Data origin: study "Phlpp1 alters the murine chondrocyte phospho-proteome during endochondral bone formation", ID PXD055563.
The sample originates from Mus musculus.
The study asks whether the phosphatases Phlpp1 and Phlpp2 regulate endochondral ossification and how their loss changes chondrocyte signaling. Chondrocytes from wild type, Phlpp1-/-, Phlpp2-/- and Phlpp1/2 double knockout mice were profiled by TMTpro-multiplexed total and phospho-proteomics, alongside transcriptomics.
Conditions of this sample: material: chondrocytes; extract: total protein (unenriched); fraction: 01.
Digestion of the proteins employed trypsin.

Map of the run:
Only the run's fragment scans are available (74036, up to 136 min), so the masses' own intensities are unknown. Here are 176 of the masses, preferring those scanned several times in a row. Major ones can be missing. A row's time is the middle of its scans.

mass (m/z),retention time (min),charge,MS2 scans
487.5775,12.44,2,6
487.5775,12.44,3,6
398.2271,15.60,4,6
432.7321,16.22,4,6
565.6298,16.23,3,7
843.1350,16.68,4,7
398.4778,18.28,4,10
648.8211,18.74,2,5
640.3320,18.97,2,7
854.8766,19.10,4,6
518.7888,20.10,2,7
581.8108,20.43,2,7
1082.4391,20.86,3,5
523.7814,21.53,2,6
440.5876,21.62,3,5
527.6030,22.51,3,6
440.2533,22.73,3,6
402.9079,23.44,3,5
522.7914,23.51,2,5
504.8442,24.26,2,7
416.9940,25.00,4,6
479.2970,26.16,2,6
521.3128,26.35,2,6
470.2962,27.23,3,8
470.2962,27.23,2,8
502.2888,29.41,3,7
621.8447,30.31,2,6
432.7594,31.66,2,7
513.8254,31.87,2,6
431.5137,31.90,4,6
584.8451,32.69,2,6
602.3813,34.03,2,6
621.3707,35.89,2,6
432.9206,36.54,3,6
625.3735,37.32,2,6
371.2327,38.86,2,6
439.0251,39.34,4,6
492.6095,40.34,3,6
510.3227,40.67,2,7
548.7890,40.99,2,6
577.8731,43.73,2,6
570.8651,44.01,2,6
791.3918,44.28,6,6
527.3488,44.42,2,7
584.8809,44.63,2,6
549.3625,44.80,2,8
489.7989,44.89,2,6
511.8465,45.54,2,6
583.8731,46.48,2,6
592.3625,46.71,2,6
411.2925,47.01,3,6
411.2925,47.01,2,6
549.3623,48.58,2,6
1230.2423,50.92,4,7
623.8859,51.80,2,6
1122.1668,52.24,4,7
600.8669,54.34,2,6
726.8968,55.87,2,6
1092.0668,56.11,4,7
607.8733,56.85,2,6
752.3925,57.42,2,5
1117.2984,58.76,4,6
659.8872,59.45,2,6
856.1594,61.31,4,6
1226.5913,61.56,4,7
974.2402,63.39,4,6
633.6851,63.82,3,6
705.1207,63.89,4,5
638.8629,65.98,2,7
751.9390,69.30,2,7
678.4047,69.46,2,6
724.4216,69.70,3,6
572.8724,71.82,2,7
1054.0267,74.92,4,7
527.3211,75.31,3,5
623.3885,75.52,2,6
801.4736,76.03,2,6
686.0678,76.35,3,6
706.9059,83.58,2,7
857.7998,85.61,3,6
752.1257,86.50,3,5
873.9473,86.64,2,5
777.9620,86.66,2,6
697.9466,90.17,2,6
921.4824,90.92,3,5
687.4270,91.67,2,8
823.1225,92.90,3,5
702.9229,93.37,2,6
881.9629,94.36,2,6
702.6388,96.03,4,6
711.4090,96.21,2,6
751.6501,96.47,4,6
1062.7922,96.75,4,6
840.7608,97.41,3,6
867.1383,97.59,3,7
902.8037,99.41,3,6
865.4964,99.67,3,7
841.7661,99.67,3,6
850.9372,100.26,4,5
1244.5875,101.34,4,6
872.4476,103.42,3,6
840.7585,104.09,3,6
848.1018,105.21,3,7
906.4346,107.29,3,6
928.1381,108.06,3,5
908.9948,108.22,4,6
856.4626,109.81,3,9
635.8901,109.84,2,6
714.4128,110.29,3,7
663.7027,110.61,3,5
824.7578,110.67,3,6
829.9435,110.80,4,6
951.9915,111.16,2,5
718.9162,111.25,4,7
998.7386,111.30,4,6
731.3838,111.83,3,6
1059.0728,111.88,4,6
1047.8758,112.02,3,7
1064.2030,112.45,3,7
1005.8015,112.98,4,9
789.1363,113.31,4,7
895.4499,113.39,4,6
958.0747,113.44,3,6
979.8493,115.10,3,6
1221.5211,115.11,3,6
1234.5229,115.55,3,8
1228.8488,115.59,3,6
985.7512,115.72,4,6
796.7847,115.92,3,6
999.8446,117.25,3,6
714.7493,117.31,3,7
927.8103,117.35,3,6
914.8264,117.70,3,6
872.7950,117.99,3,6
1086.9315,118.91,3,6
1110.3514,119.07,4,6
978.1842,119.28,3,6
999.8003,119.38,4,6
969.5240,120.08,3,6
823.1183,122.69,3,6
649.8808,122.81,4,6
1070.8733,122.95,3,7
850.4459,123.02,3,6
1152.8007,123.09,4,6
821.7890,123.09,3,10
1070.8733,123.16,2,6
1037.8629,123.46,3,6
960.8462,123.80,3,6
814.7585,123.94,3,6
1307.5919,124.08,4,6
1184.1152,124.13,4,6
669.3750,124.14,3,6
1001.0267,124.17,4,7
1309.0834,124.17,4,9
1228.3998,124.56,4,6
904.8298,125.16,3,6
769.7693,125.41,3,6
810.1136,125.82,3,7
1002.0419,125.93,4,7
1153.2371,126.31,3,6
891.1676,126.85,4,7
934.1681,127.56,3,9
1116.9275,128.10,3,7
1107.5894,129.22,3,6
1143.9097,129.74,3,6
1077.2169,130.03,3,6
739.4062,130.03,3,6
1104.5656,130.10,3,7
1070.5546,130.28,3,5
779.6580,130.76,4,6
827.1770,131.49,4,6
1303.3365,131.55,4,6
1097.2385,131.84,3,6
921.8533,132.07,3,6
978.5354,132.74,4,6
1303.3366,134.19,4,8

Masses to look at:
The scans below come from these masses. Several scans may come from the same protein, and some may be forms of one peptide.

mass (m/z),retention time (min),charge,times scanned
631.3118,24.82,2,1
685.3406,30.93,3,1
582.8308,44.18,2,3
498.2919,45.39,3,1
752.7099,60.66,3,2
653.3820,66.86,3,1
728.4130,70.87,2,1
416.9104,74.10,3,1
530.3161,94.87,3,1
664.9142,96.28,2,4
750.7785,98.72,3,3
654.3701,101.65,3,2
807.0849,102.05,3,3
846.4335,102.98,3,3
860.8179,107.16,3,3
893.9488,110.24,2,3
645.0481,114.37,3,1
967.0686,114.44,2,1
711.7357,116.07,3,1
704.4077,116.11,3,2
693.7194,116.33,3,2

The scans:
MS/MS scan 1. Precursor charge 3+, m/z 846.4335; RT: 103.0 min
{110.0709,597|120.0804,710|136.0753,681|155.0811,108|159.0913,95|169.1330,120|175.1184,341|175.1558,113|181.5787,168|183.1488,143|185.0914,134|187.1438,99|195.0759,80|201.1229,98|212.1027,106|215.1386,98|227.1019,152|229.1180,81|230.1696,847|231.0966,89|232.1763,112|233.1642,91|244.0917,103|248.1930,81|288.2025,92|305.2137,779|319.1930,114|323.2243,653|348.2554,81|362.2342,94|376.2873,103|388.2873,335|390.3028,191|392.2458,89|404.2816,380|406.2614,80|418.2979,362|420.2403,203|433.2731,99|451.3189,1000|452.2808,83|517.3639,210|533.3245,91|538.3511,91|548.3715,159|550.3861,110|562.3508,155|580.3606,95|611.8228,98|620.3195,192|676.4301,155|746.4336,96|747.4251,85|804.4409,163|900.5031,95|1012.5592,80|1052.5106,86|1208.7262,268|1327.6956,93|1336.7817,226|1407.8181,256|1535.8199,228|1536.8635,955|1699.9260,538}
Fragment matches: -
Sequence: not identified

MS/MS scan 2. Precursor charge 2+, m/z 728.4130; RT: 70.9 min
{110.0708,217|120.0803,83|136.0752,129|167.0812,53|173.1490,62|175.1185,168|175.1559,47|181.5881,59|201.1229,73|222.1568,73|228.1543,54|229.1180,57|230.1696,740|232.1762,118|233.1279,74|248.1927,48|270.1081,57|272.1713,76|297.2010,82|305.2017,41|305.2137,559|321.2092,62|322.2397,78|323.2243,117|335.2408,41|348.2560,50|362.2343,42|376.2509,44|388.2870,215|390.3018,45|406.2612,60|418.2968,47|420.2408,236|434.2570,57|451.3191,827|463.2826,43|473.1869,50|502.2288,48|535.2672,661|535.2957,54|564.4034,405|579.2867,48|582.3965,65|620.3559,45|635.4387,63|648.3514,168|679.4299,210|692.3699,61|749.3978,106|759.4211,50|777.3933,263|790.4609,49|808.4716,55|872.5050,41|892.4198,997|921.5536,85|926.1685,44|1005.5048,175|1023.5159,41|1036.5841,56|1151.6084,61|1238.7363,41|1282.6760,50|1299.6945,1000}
Fragment matches: 451.32 [y1] | 564.40 [y2] | 679.43 [y3] | 808.47 [y4] | 921.55 [y5] | 1036.58 [y6] | 420.24 [b1] | 535.27 [b2] | 648.35 [b3] | 777.39 [b4] | 892.42 [b5] | 1005.50 [b6] | 790.46 [y4-H2O] | 620.36 [a3] | 749.40 [a4] | 201.12 [int DL-CO] | 229.12 [int DL] | 473.19 [int DLED] | 305.21 [tag ion]
Sequence: [TMTpro]-DDLEDIK[TMTpro]
Confidence: confident, 99%

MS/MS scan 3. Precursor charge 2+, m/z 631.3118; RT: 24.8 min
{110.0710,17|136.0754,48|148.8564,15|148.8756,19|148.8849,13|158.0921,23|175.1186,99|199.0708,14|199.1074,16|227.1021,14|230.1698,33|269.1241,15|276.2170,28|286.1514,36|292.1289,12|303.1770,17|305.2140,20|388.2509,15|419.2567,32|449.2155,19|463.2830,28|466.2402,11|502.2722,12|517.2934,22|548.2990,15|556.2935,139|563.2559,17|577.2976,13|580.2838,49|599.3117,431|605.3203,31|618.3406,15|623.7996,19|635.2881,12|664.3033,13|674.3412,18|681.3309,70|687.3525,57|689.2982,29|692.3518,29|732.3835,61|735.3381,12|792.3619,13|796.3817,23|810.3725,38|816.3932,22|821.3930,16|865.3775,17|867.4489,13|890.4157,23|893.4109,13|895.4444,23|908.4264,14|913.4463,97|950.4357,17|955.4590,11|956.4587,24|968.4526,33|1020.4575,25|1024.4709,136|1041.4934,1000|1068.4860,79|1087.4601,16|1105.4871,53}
Fragment matches: 175.12 [y1] | 303.18 [y2] | 466.24 [y3] | 580.28 [y4] | 681.33 [y5] | 810.37 [y6] | 796.38 [b4] | 158.09 [y1-NH3] | 286.15 [y2-NH3] | 449.22 [y3-NH3] | 563.26 [y4-NH3] | 664.30 [y5-NH3] | 792.36 [y6-H2O] | 517.29 [b2-CH4SO] | 618.34 [b3-CH4SO] | 732.38 [b4-CH4SO] | 895.44 [b5-CH4SO] | 599.31 [p-CH4SO^2+] | 136.08 [imm(Y)] | 305.21 [tag ion]
Sequence: [TMTpro]-M[Oxidation]ETNYQR
Confidence: probable, 90%
Further peaks fit a co-eluting peptide: [TMTpro]-NEGSESAPEGQAQQR/3 at m/z 631.31, with 502.27 [y4] | 548.30 [b2] | 605.32 [b3] | 687.35 [y6] | 692.35 [b4] | 816.39 [y7] | 821.39 [b5] | 908.43 [b6] | 913.45 [y8]

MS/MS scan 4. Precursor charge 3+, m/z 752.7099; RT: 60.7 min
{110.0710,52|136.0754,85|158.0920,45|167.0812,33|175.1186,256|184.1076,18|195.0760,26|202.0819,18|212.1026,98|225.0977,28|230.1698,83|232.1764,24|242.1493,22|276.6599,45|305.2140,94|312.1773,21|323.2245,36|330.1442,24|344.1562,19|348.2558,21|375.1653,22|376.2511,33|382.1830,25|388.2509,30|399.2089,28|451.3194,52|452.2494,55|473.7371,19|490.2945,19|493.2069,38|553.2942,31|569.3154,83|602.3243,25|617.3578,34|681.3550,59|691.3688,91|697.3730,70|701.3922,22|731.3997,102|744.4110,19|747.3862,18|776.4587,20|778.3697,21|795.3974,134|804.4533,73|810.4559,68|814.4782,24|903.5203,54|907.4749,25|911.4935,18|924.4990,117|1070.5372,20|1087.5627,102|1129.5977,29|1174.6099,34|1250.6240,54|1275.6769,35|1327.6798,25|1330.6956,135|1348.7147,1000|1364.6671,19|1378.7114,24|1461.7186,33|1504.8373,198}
Fragment matches: 175.12 [y1] | 312.18 [y2] | 399.21 [y3] | 569.32 [y5] | 697.37 [y6] | 810.46 [y7] | 924.50 [y8] | 1087.56 [y9] | 1250.62 [y10] | 1364.67 [y11] | 1461.72 [y12] | 452.25 [b1] | 553.29 [b2] | 681.36 [b3] | 795.40 [b4] | 158.09 [y1-NH3] | 382.18 [y3-NH3] | 907.47 [y8-NH3] | 1070.54 [y9-NH3] | 617.36 [b3-CH4SO] | 731.40 [b4-CH4SO] | 778.37 [b4-NH3] | 344.16 [int TQN] | 375.17 [int PNY] | 110.07 [imm(H)] | 136.08 [imm(Y)] | 305.21 [tag ion]
Sequence: [TMTpro]-M[Oxidation]TQNPNYYNLQGISHR
Confidence: confident, 99%
Further peaks fit a co-eluting peptide: [TMTpro]-ANSNLVLQADR/2 at m/z 752.92, with 490.29 [b2] | 602.32 [y5] | 691.37 [b4] | 701.39 [y6] | 804.45 [b5] | 814.48 [y7] | 903.52 [b6] | 1129.60 [y10]

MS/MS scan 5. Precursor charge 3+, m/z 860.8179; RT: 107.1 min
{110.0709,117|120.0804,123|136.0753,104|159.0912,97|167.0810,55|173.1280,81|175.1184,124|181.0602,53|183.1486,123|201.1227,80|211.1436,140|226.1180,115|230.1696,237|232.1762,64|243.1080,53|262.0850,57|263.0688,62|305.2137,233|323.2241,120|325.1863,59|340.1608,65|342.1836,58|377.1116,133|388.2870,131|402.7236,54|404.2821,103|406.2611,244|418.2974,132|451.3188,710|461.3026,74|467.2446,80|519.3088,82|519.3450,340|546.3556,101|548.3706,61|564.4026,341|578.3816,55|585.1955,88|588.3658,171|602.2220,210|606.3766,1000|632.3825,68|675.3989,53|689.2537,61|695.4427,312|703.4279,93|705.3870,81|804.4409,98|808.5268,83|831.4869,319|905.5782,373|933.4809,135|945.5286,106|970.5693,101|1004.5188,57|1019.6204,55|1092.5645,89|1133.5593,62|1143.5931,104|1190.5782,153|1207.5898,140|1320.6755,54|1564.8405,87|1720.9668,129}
Fragment matches: 451.32 [y1] | 564.40 [y2] | 695.44 [y3] | 808.53 [y4] | 905.58 [y5] | 1019.62 [y6] | 406.26 [b1] | 519.35 [b2] | 606.38 [b3] | 703.43 [b4] | 831.49 [b5] | 945.53 [b6] | 1092.56 [b7] | 1207.59 [b8] | 1320.68 [b9] | 588.37 [b3-H2O] | 1143.59 [b8-CH4SO] | 578.38 [a3] | 173.13 [int IS-CO] | 183.15 [int PL-CO] | 201.12 [int IS] | 211.14 [int PL] | 226.12 [int PQ] | 243.11 [int QN] | 262.09 [int NM[Oxidation]] | 263.07 [int M[Oxidation]D] | 325.19 [int NPL] | 340.16 [int PQN] | 342.18 [int PLM] | 377.11 [int NM[Oxidation]D] | 602.22 [int PQNM[Oxidation]D] | 305.21 [tag ion]
Sequence: [TMTpro]-TISPQNM[Oxidation]DILQNPLMIK[TMTpro]
Confidence: confident, 99%

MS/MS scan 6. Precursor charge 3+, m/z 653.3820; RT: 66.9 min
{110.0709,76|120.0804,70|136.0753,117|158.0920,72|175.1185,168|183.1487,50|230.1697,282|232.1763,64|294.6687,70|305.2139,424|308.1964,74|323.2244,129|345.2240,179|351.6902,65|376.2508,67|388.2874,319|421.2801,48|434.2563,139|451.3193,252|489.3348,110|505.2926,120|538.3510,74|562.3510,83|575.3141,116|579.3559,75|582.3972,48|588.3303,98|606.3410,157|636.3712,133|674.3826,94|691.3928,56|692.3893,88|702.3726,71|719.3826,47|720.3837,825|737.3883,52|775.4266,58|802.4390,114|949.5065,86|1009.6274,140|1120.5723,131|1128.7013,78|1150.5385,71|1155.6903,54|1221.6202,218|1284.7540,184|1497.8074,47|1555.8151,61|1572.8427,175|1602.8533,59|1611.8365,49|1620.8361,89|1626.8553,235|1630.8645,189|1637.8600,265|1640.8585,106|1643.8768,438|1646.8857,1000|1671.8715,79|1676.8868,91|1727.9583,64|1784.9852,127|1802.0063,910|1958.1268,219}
Fragment matches: 175.12 [y1] | 345.22 [y3] | 575.31 [y5] | 674.38 [y6] | 802.44 [y7] | 949.51 [y8] | 1120.57 [y10] | 1221.62 [y11] | 1009.63 [b4] | 1284.75 [b6] | 158.09 [y1-NH3] | 1958.13 [p] | 120.08 [imm(F)] | 305.21 [tag ion]
Sequence: [TMTpro]-K[TMTpro]TGNFQVTELGR
Confidence: confident, 99%

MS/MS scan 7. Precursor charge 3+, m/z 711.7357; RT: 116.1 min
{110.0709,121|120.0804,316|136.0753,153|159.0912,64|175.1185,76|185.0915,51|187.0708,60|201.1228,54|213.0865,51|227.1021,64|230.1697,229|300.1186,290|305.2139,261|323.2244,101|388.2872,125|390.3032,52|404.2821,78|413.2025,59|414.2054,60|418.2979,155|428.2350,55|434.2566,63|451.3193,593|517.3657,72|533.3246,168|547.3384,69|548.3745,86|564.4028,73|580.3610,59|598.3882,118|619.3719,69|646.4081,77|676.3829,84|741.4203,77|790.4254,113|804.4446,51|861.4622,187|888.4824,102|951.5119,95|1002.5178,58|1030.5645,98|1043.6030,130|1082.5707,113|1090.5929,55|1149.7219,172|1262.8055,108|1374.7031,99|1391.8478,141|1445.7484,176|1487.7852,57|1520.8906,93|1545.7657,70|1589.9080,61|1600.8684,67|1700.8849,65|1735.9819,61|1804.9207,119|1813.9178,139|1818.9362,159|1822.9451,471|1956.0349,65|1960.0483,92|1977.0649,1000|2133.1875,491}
Fragment matches: 451.32 [y1] | 1043.60 [y6] | 1374.70 [y9] | 1487.79 [y10] | 1600.87 [y11] | 418.30 [b1] | 533.32 [b2] | 646.41 [b3] | 1090.59 [b7] | 390.30 [a1] | 2133.19 [p] | 305.21 [tag ion]
Sequence: [TMTpro]-LDIISEDISELQK[TMTpro], carrying a sodium ion in place of a proton (+21.982 Da) at an undetermined site
Confidence: probable, 90%

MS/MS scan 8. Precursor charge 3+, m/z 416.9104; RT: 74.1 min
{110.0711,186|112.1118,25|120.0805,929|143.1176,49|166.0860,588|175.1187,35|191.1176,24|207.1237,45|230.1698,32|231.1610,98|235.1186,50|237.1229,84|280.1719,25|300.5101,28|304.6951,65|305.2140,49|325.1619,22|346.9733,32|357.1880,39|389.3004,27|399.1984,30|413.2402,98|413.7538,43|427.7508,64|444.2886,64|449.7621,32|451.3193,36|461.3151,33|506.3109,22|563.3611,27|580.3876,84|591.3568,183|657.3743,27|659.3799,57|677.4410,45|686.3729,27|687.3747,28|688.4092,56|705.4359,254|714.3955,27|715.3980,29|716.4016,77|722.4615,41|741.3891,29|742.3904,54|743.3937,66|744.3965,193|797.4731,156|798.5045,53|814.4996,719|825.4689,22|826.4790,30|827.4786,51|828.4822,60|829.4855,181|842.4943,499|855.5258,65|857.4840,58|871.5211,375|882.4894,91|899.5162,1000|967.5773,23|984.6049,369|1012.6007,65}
Fragment matches: 166.09 [y1] | 237.12 [y2] | 461.32 [b1] | 231.16 [b1^2+] | 304.70 [b2^2+] | 705.44 [b3] | 842.49 [b4] | 899.52 [b5] | 1012.60 [b6] | 591.36 [b2-NH3] | 688.41 [b3-NH3] | 825.47 [b4-NH3] | 413.24 [b4-NH3^2+] | 882.49 [b5-NH3] | 580.39 [a2] | 677.44 [a3] | 814.50 [a4] | 871.52 [a5] | 984.60 [a6] | 207.12 [int PH-CO] | 235.12 [int PH] | 110.07 [imm(H)] | 120.08 [imm(F)] | 305.21 [tag ion]
Sequence: [TMTpro]-RFPHGIAF
Confidence: confident, 99%

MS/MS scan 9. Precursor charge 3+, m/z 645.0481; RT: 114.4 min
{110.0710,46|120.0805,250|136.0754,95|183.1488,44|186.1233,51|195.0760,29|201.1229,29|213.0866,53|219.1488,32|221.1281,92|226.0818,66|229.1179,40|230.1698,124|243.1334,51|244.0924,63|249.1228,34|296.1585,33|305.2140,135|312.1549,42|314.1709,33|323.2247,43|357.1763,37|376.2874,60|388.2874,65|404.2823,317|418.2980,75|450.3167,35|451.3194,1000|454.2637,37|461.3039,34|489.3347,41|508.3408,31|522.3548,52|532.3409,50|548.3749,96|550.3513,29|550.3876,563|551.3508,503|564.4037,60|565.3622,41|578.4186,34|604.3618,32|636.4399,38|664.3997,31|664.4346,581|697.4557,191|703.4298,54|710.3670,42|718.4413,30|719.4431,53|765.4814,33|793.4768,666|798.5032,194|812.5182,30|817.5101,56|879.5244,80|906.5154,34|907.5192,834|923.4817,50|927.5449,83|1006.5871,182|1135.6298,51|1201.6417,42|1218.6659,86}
Fragment matches: 451.32 [y1] | 550.39 [y2] | 697.46 [y3] | 798.50 [y4] | 927.54 [y5] | 404.28 [b1] | 551.35 [b2] | 664.43 [b3] | 793.48 [b4] | 907.52 [b5] | 1006.59 [b6] | 1135.63 [b7] | 1218.67 [b8-H2O] | 376.29 [a1] | 636.44 [a3] | 765.48 [a4] | 879.52 [a5] | 201.12 [int VE-CO] | 221.13 [int TF-CO] | 226.08 [int EN-H2O] | 229.12 [int VE] | 243.13 [int LE] | 244.09 [int EN] | 249.12 [int TF] | 357.18 [int LEN] | 120.08 [imm(F)] | 305.21 [tag ion]
Sequence: [TMTpro]-VFLENVETFVK[TMTpro]
Confidence: confident, 99%

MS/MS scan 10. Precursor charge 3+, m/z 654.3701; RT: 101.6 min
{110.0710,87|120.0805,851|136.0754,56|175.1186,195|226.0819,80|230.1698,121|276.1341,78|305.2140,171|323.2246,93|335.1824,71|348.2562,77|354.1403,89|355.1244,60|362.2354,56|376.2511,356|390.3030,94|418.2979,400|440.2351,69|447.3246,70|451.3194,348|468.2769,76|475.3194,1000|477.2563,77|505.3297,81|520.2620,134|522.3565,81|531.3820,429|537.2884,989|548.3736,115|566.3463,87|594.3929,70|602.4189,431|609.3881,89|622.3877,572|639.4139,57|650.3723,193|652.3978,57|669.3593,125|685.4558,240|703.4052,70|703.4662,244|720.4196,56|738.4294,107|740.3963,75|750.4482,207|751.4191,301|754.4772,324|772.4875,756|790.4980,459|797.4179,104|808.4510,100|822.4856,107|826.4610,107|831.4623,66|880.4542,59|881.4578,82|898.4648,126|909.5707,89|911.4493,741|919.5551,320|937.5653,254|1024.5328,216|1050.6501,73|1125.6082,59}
Fragment matches: 175.12 [y1] | 440.24 [y4] | 537.29 [y5] | 650.37 [y6] | 751.42 [y7] | 911.45 [y8] | 1024.53 [y9] | 418.30 [b1] | 531.38 [b2] | 602.42 [b3] | 703.47 [b4] | 790.50 [b5] | 937.57 [b6] | 1050.65 [b7] | 520.26 [y5-NH3] | 685.46 [b4-H2O] | 772.49 [b5-H2O] | 919.56 [b6-H2O] | 390.30 [a1] | 909.57 [a6] | 110.07 [imm(H)] | 120.08 [imm(F)] | 305.21 [tag ion]
Sequence: [TMTpro]-ILATSFIC[Carbamidomethyl]TLPAGHR
Confidence: confident, 99%

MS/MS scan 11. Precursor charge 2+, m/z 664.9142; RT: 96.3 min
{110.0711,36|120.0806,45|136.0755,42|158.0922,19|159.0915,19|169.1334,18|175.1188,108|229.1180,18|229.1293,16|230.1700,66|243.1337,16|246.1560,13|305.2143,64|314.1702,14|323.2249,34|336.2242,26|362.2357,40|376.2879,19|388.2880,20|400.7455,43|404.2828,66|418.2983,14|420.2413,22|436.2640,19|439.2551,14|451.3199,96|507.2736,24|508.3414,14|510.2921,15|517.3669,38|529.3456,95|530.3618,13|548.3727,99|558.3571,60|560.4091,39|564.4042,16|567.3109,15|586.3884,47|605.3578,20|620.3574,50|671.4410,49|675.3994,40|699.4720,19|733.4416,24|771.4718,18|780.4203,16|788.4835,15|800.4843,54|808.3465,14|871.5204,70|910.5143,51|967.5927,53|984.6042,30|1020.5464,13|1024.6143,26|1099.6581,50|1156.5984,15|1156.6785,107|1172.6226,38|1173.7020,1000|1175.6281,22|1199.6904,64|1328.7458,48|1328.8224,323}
Fragment matches: 175.12 [y1] | 246.16 [y2] | 529.35 [y5] | 771.47 [y7] | 967.59 [y9] | 362.24 [b1] | 558.36 [b3] | 671.44 [b4] | 800.48 [b5] | 871.52 [b6] | 984.60 [b7] | 158.09 [y1-NH3] | 229.13 [y2-NH3] | 530.36 [a3] | 1328.82 [p] | 305.21 [tag ion]
Sequence: [TMTpro]-GPVLEALVAR
Confidence: confident, 99%

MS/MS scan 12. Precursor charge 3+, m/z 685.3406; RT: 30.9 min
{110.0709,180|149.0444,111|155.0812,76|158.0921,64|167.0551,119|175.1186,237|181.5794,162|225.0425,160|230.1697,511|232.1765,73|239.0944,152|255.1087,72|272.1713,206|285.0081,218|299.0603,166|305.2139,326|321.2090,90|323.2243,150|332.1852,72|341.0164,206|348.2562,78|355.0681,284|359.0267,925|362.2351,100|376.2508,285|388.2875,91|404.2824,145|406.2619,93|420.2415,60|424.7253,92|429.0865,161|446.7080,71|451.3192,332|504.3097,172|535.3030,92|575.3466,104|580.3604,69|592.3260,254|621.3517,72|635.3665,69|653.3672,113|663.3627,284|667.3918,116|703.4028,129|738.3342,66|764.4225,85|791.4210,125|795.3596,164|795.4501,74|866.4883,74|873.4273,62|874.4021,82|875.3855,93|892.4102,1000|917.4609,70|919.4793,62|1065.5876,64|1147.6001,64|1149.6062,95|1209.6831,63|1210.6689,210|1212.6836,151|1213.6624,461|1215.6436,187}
Fragment matches: 175.12 [y1] | 738.33 [y7] | 795.36 [y8] | 892.41 [y9] | 446.71 [y9^2+] | 406.26 [b1] | 535.30 [b2] | 592.33 [b3] | 663.36 [b4] | 791.42 [b5] | 158.09 [y1-NH3] | 874.40 [y9-H2O] | 875.39 [y9-NH3] | 917.46 [b7-H2O] | 635.37 [a4] | 305.21 [tag ion]
Sequence: [TMTpro]-TEGAQGSQVPGSSSNSTR
Confidence: confident, 99%

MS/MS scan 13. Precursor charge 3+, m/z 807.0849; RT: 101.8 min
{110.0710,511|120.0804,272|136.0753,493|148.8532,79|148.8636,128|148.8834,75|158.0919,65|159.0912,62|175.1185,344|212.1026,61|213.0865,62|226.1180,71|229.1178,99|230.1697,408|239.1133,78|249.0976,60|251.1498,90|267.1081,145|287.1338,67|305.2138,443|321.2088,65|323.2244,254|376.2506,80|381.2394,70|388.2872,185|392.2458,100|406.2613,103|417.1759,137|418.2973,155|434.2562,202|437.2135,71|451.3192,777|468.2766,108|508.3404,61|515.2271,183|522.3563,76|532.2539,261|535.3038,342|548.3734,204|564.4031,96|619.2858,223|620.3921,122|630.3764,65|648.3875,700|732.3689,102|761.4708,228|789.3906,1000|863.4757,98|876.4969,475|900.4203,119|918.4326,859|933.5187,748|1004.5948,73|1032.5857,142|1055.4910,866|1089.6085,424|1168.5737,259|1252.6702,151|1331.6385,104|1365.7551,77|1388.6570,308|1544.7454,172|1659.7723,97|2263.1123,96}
Fragment matches: 175.12 [y1] | 532.25 [y4] | 619.29 [y5] | 732.37 [y6] | 789.39 [y7] | 918.43 [y8] | 1055.49 [y9] | 1168.57 [y10] | 1331.64 [y11] | 1388.66 [y12] | 1544.75 [y14] | 434.26 [b1] | 535.30 [b2] | 648.39 [b3] | 761.47 [b4] | 158.09 [y1-NH3] | 287.13 [y2-NH3] | 515.23 [y4-NH3] | 900.42 [y8-H2O] | 630.38 [b3-H2O] | 406.26 [a1] | 620.39 [a3] | 239.11 [int HE-CO] | 249.10 [int HE-H2O] | 251.15 [int LH] | 267.11 [int HE] | 437.21 [int LHEG] | 110.07 [imm(H)] | 136.08 [imm(Y)] | 305.21 [tag ion]
Sequence: [TMTpro]-ETLLNGVGYLHEGLSPMER
Confidence: probable, 90%

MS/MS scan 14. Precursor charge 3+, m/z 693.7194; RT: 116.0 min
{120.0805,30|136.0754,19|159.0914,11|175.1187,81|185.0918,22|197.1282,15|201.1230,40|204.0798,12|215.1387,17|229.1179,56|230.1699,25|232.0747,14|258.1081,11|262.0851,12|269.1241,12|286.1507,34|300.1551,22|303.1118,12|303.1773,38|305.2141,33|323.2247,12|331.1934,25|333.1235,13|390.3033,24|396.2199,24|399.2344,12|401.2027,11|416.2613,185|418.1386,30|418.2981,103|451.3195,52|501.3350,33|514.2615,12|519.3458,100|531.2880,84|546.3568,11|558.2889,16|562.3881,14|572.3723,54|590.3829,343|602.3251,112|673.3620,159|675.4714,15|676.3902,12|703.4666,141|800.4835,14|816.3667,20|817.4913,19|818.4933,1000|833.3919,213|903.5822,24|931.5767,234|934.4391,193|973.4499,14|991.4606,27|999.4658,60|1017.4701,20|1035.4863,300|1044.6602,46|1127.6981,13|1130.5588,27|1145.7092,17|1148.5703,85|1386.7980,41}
Fragment matches: 175.12 [y1] | 303.18 [y2] | 416.26 [y3] | 531.29 [y4] | 602.33 [y5] | 673.36 [y6] | 833.39 [y7] | 934.44 [y8] | 1035.49 [y9] | 1148.57 [y10] | 418.30 [b1] | 519.35 [b2] | 590.38 [b3] | 703.47 [b4] | 818.49 [b5] | 931.58 [b6] | 1044.66 [b7] | 1145.71 [b8] | 286.15 [y2-NH3] | 399.23 [y3-NH3] | 514.26 [y4-NH3] | 816.37 [y7-NH3] | 1017.47 [y9-H2O] | 1130.56 [y10-H2O] | 501.34 [b2-H2O] | 572.37 [b3-H2O] | 800.48 [b5-H2O] | 1127.70 [b8-H2O] | 390.30 [a1] | 562.39 [a3] | 675.47 [a4] | 903.58 [a6] | 197.13 [int LT-H2O] | 201.12 [int ID-CO] | 204.08 [int C[Carbamidomethyl]A-CO] | 215.14 [int LT] | 229.12 [int ID] | 232.07 [int C[Carbamidomethyl]A] | 258.11 [int AAD] | 262.09 [int TC[Carbamidomethyl]] | 300.16 [int AID] | 303.11 [int C[Carbamidomethyl]AA] | 333.12 [int TC[Carbamidomethyl]A] | 401.20 [int TAID] | 418.14 [int C[Carbamidomethyl]AAD] | 305.21 [tag ion]
Sequence: [TMTpro]-LTAIDILTTC[Carbamidomethyl]AADIQR
Confidence: confident, 99%

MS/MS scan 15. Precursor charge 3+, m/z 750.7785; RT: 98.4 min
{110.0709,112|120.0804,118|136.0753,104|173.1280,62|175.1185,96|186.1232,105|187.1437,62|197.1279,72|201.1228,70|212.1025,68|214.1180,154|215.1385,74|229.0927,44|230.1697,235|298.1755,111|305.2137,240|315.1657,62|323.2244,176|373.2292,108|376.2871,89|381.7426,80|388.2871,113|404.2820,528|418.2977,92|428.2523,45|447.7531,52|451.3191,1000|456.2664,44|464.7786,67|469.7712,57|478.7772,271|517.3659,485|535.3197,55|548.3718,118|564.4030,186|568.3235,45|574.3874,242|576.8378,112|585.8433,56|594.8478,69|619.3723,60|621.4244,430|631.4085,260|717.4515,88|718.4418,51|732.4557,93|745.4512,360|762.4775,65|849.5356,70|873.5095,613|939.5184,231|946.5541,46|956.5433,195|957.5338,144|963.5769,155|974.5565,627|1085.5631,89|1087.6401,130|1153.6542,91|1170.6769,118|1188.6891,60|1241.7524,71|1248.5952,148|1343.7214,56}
Fragment matches: 451.32 [y1] | 564.40 [y2] | 621.42 [y3] | 849.54 [y5] | 963.58 [y6] | 404.28 [b1] | 517.37 [b2] | 574.39 [b3] | 631.41 [b4] | 745.45 [b5] | 873.51 [b6] | 974.56 [b7] | 1087.64 [b8] | 1188.69 [b9] | 732.46 [y4-H2O] | 946.55 [y6-NH3] | 956.54 [b7-H2O] | 957.53 [b7-NH3] | 1170.68 [b9-H2O] | 376.29 [a1] | 717.45 [a5] | 173.13 [int TV-CO] | 186.12 [int VN-CO] | 187.14 [int TL-CO] | 197.13 [int TL-H2O] | 201.12 [int TV] | 214.12 [int VN] | 215.14 [int TL] | 229.09 [int GGN] | 315.17 [int TVN] | 428.25 [int LTVN] | 305.21 [tag ion]
Sequence: [TMTpro]-VLGGNQTLTVNVEGIK[TMTpro]
Confidence: confident, 99%

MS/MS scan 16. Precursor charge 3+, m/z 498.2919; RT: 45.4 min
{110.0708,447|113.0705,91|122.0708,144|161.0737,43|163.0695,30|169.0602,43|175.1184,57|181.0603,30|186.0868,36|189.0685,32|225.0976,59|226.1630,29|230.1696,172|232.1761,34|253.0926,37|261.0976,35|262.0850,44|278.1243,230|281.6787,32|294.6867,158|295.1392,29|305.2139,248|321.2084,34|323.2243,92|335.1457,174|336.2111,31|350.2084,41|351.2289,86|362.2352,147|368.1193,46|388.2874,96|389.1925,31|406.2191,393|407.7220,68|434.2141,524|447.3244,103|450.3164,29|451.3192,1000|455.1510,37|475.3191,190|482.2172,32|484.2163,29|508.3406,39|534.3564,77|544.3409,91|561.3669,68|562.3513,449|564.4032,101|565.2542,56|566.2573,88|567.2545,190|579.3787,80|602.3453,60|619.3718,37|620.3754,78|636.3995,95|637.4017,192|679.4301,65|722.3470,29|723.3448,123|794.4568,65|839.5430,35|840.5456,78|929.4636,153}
Fragment matches: 451.32 [y1] | 226.16 [y1^2+] | 564.40 [y2] | 679.43 [y3] | 794.46 [y4] | 362.24 [b1] | 475.32 [b2] | 562.35 [b3] | 350.21 [b4^2+] | 407.72 [b5^2+] | 929.46 [b6] | 544.34 [b3-H2O] | 447.32 [a2] | 534.36 [a3] | 225.10 [int SH] | 253.09 [int HD] | 368.12 [int HDD] | 455.15 [int SHDD] | 110.07 [imm(H)] | 305.21 [tag ion]
Sequence: [TMTpro]-GISHDDLK[TMTpro]
Confidence: confident, 99%

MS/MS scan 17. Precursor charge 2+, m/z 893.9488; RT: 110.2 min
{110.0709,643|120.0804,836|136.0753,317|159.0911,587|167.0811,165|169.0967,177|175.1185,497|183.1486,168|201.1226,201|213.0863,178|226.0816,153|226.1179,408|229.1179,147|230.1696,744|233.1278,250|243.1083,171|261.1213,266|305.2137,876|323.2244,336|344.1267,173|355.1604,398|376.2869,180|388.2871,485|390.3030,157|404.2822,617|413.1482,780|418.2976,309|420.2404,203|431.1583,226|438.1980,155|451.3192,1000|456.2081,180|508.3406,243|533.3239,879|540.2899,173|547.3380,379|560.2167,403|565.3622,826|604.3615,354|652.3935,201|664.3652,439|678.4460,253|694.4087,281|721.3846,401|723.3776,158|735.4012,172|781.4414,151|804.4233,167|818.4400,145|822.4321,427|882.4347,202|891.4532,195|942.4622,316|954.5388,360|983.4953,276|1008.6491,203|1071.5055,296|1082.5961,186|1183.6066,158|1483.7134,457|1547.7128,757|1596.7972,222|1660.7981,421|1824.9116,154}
Fragment matches: -
Sequence: unknown

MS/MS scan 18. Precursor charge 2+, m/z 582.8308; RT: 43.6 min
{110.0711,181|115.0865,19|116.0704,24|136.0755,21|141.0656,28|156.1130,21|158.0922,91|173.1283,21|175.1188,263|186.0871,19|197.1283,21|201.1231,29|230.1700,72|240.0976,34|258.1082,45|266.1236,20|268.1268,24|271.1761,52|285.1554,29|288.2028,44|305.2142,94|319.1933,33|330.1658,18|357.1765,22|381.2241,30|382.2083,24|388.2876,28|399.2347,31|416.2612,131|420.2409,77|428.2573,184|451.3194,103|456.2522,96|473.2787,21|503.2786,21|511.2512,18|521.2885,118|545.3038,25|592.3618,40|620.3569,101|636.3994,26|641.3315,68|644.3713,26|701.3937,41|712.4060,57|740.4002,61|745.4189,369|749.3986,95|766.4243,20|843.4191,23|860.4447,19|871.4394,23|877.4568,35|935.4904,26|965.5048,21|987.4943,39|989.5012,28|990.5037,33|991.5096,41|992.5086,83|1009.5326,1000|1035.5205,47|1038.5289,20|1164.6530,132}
Fragment matches: 175.12 [y1] | 288.20 [y2] | 416.26 [y3] | 545.30 [y4] | 644.37 [y5] | 745.42 [y6] | 420.24 [b1] | 521.29 [b2] | 620.36 [b3] | 749.40 [b4] | 877.46 [b5] | 158.09 [y1-NH3] | 271.18 [y2-NH3] | 399.23 [y3-NH3] | 503.28 [b2-H2O] | 592.36 [a3] | 1164.65 [p] | 330.17 [int TVE] | 357.18 [int VEQ] | 305.21 [tag ion]
Sequence: [TMTpro]-DTVEQLR
Confidence: confident, 99%

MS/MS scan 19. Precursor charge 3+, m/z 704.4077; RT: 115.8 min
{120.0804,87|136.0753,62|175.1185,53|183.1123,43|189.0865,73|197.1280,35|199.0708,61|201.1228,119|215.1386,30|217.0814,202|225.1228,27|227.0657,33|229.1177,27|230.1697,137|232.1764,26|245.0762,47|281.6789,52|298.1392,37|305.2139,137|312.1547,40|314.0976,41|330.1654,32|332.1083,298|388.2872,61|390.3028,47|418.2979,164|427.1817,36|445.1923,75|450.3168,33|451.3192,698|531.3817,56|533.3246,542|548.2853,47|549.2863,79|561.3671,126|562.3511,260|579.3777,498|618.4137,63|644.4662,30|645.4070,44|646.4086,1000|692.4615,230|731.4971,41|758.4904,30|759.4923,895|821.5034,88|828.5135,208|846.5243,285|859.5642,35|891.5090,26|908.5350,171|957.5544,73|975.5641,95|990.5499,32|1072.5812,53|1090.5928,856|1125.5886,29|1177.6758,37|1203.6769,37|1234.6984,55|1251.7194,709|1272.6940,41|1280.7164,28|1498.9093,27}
Compared with scan 7, this peptide measures about 21.98 Da lighter. Recurring here: that scan's b1, b2, b3, b7 and y1.
Fragment matches: 451.32 [y1] | 579.38 [y2] | 692.46 [y3] | 821.50 [y4] | 908.54 [y5] | 418.30 [b1] | 533.32 [b2] | 646.41 [b3] | 759.49 [b4] | 846.52 [b5] | 975.56 [b6] | 1090.59 [b7] | 1203.68 [b8] | 561.37 [y2-H2O] | 562.35 [y2-NH3] | 281.68 [y2-NH3^2+] | 891.51 [y5-NH3] | 828.51 [b5-H2O] | 957.55 [b6-H2O] | 1072.58 [b7-H2O] | 1272.69 [b9-H2O] | 390.30 [a1] | 618.41 [a3] | 731.50 [a4] | 183.11 [int IS-H2O] | 189.09 [int SE-CO] | 199.07 [int SE-H2O] | 201.12 [int IS] | 217.08 [int SE] | 227.07 [int ED-H2O] | 229.12 [int DI] | 245.08 [int ED] | 312.15 [int ISE-H2O] | 314.10 [int SED-H2O] | 330.17 [int ISE] | 332.11 [int SED] | 445.19 [int ISED] | 305.21 [tag ion]
Sequence: [TMTpro]-LDIISEDISELQK[TMTpro]
Confidence: confident, 99%

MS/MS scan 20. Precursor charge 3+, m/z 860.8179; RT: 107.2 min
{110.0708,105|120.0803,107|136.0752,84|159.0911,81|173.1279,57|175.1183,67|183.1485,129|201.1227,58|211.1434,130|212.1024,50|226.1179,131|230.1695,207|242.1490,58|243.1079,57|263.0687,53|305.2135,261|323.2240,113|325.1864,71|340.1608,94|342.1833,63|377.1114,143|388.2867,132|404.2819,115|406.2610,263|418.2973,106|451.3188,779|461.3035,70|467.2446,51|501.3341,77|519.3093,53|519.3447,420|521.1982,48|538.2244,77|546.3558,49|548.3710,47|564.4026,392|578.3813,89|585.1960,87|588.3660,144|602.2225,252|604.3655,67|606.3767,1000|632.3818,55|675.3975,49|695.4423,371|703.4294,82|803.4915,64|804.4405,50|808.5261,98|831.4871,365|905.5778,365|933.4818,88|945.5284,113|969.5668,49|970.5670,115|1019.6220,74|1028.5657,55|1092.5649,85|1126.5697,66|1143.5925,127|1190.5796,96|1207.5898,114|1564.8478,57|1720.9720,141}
Same precursor as scan 5 and at about the same time. Recurring here: scan 5's b7, b8, y1, y2, y3, y4, y5 and y6.
Fragment matches: 451.32 [y1] | 564.40 [y2] | 695.44 [y3] | 808.53 [y4] | 905.58 [y5] | 1019.62 [y6] | 406.26 [b1] | 519.34 [b2] | 606.38 [b3] | 703.43 [b4] | 831.49 [b5] | 945.53 [b6] | 1092.56 [b7] | 1207.59 [b8] | 501.33 [b2-H2O] | 588.37 [b3-H2O] | 1028.57 [b7-CH4SO] | 1143.59 [b8-CH4SO] | 578.38 [a3] | 803.49 [a5] | 173.13 [int IS-CO] | 183.15 [int PL-CO] | 201.12 [int IS] | 211.14 [int PL] | 212.10 [int NP] | 226.12 [int PQ] | 242.15 [int LQ] | 243.11 [int QN] | 263.07 [int M[Oxidation]D] | 325.19 [int NPL] | 340.16 [int PQN] | 342.18 [int PLM] | 377.11 [int NM[Oxidation]D] | 602.22 [int PQNM[Oxidation]D] | 305.21 [tag ion]
Sequence: [TMTpro]-TISPQNM[Oxidation]DILQNPLMIK[TMTpro]
Confidence: confident, 99%

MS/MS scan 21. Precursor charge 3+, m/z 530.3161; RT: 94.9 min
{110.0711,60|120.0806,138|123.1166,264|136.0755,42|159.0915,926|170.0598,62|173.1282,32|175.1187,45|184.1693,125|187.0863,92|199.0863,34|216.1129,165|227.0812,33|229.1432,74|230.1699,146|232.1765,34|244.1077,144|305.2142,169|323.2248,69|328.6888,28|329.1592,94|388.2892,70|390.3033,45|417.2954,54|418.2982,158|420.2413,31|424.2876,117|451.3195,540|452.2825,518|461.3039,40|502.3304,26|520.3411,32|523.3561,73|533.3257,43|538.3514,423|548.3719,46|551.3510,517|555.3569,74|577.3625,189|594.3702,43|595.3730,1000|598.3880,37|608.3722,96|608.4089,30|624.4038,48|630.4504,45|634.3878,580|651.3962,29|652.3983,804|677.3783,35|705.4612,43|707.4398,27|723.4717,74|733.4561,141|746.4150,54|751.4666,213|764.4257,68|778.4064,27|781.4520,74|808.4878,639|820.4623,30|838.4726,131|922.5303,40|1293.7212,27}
Fragment matches: 451.32 [y1] | 538.35 [y2] | 595.37 [y3] | 781.45 [y4] | 838.47 [y5] | 452.28 [b1] | 551.35 [b2] | 652.40 [b3] | 751.47 [b4] | 808.49 [b5] | 520.34 [y2-H2O] | 577.36 [y3-H2O] | 764.43 [y4-NH3] | 820.46 [y5-H2O] | 634.39 [b3-H2O] | 733.46 [b4-H2O] | 424.29 [a1] | 523.36 [a2] | 624.40 [a3] | 723.47 [a4] | 216.11 [int GW-CO] | 244.11 [int GW] | 120.08 [imm(F)] | 159.09 [imm(W)] | 305.21 [tag ion]
Sequence: [TMTpro]-FVTVGWGSK[TMTpro]
Confidence: confident, 99%

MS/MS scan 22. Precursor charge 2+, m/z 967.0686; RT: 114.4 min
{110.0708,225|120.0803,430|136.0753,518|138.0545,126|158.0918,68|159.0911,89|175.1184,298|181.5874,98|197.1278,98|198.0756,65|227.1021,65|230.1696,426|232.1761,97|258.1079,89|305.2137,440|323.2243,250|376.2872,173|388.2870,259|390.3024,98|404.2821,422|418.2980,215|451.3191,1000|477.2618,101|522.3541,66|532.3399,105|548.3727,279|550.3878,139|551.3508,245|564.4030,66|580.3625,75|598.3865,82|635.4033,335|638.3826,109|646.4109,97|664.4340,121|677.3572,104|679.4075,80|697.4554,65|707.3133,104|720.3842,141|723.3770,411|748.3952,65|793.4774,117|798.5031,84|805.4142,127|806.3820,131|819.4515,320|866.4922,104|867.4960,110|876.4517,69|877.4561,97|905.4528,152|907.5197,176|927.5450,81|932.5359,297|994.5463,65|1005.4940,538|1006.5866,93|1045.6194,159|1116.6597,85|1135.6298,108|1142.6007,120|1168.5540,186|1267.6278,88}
Same neutral mass as scan 9, at another charge and at about the same time. Shared peaks include that scan's b5, b6, b7, y1, y2, y3, y4 and y5.
Fragment matches: 451.32 [y1] | 550.39 [y2] | 697.46 [y3] | 798.50 [y4] | 927.55 [y5] | 404.28 [b1] | 551.35 [b2] | 664.43 [b3] | 793.48 [b4] | 907.52 [b5] | 1006.59 [b6] | 1135.63 [b7] | 376.29 [a1] | 120.08 [imm(F)] | 305.21 [tag ion]
Sequence: [TMTpro]-VFLENVETFVK[TMTpro]
Confidence: confident, 99%

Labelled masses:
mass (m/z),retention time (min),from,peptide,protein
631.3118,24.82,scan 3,[TMTpro]-M[Oxidation]ETNYQR,Elp1
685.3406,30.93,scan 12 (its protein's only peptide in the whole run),[TMTpro]-TEGAQGSQVPGSSSNSTR,Peak1 (rests on one peptide)
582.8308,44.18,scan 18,[TMTpro]-DTVEQLR,Mars1
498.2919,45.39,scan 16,[TMTpro]-GISHDDLK[TMTpro],Snrnp200
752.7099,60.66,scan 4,[TMTpro]-M[Oxidation]TQNPNYYNLQGISHR,Snrnp200
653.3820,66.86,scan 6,[TMTpro]-K[TMTpro]TGNFQVTELGR,Snrnp200
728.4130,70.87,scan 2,[TMTpro]-DDLEDIK[TMTpro],Nup54
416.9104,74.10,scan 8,[TMTpro]-RFPHGIAF,Naga
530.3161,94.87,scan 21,[TMTpro]-FVTVGWGSK[TMTpro],Elp1
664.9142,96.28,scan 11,[TMTpro]-GPVLEALVAR,Snrnp200
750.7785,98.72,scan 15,[TMTpro]-VLGGNQTLTVNVEGIK[TMTpro],Nup54
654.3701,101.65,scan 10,[TMTpro]-ILATSFIC[Carbamidomethyl]TLPAGHR,Mars1
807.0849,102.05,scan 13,[TMTpro]-ETLLNGVGYLHEGLSPMER,Snrnp200
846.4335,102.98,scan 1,unassigned,-
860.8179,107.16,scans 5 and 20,[TMTpro]-TISPQNM[Oxidation]DILQNPLMIK[TMTpro],Naga
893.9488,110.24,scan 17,unassigned,-
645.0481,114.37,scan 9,[TMTpro]-VFLENVETFVK[TMTpro],Elp1
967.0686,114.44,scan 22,[TMTpro]-VFLENVETFVK[TMTpro],Elp1
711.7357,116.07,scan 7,"[TMTpro]-LDIISEDISELQK[TMTpro], carrying a sodium ion in place of a proton (+21.982 Da) at an undetermined site",Nup54
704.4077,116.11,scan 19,[TMTpro]-LDIISEDISELQK[TMTpro],Nup54
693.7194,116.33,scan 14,[TMTpro]-LTAIDILTTC[Carbamidomethyl]AADIQR,Snrnp200

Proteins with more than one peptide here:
- Scans 2, 7, 15 and 19: 3 peptides of Nuclear pore complex protein Nup54 (Nup54, Q8BTS4). These scans cover residues 219-234, 354-366 and 486-492 of its 510 residues.
- Scans 3, 9, 21 and 22: 3 peptides of Elongator complex protein 1 (Elp1, Q7TT37). These scans cover residues 158-166, 763-773 and 928-934 of its 1333 residues.
- Scans 4, 6, 11, 13, 14 and 16: 6 peptides of U5 small nuclear ribonucleoprotein 200 kDa helicase (Snrnp200, Q6P4T2). These scans cover residues 625-634, 937-944, 975-986, 1571-1586, 1611-1629 and 1764-1779 of its 2136 residues.
- Scans 5, 8 and 20: 2 peptides of Alpha-N-acetylgalactosaminidase (Naga, Q9QWR8). These scans cover residues 97-104 and 288-304 of its 415 residues.
- Scans 10 and 18: 2 peptides of Methionine--tRNA ligase, cytoplasmic (Mars1, Q68FL6). These scans cover residues 384-390 and 782-796 of its 902 residues.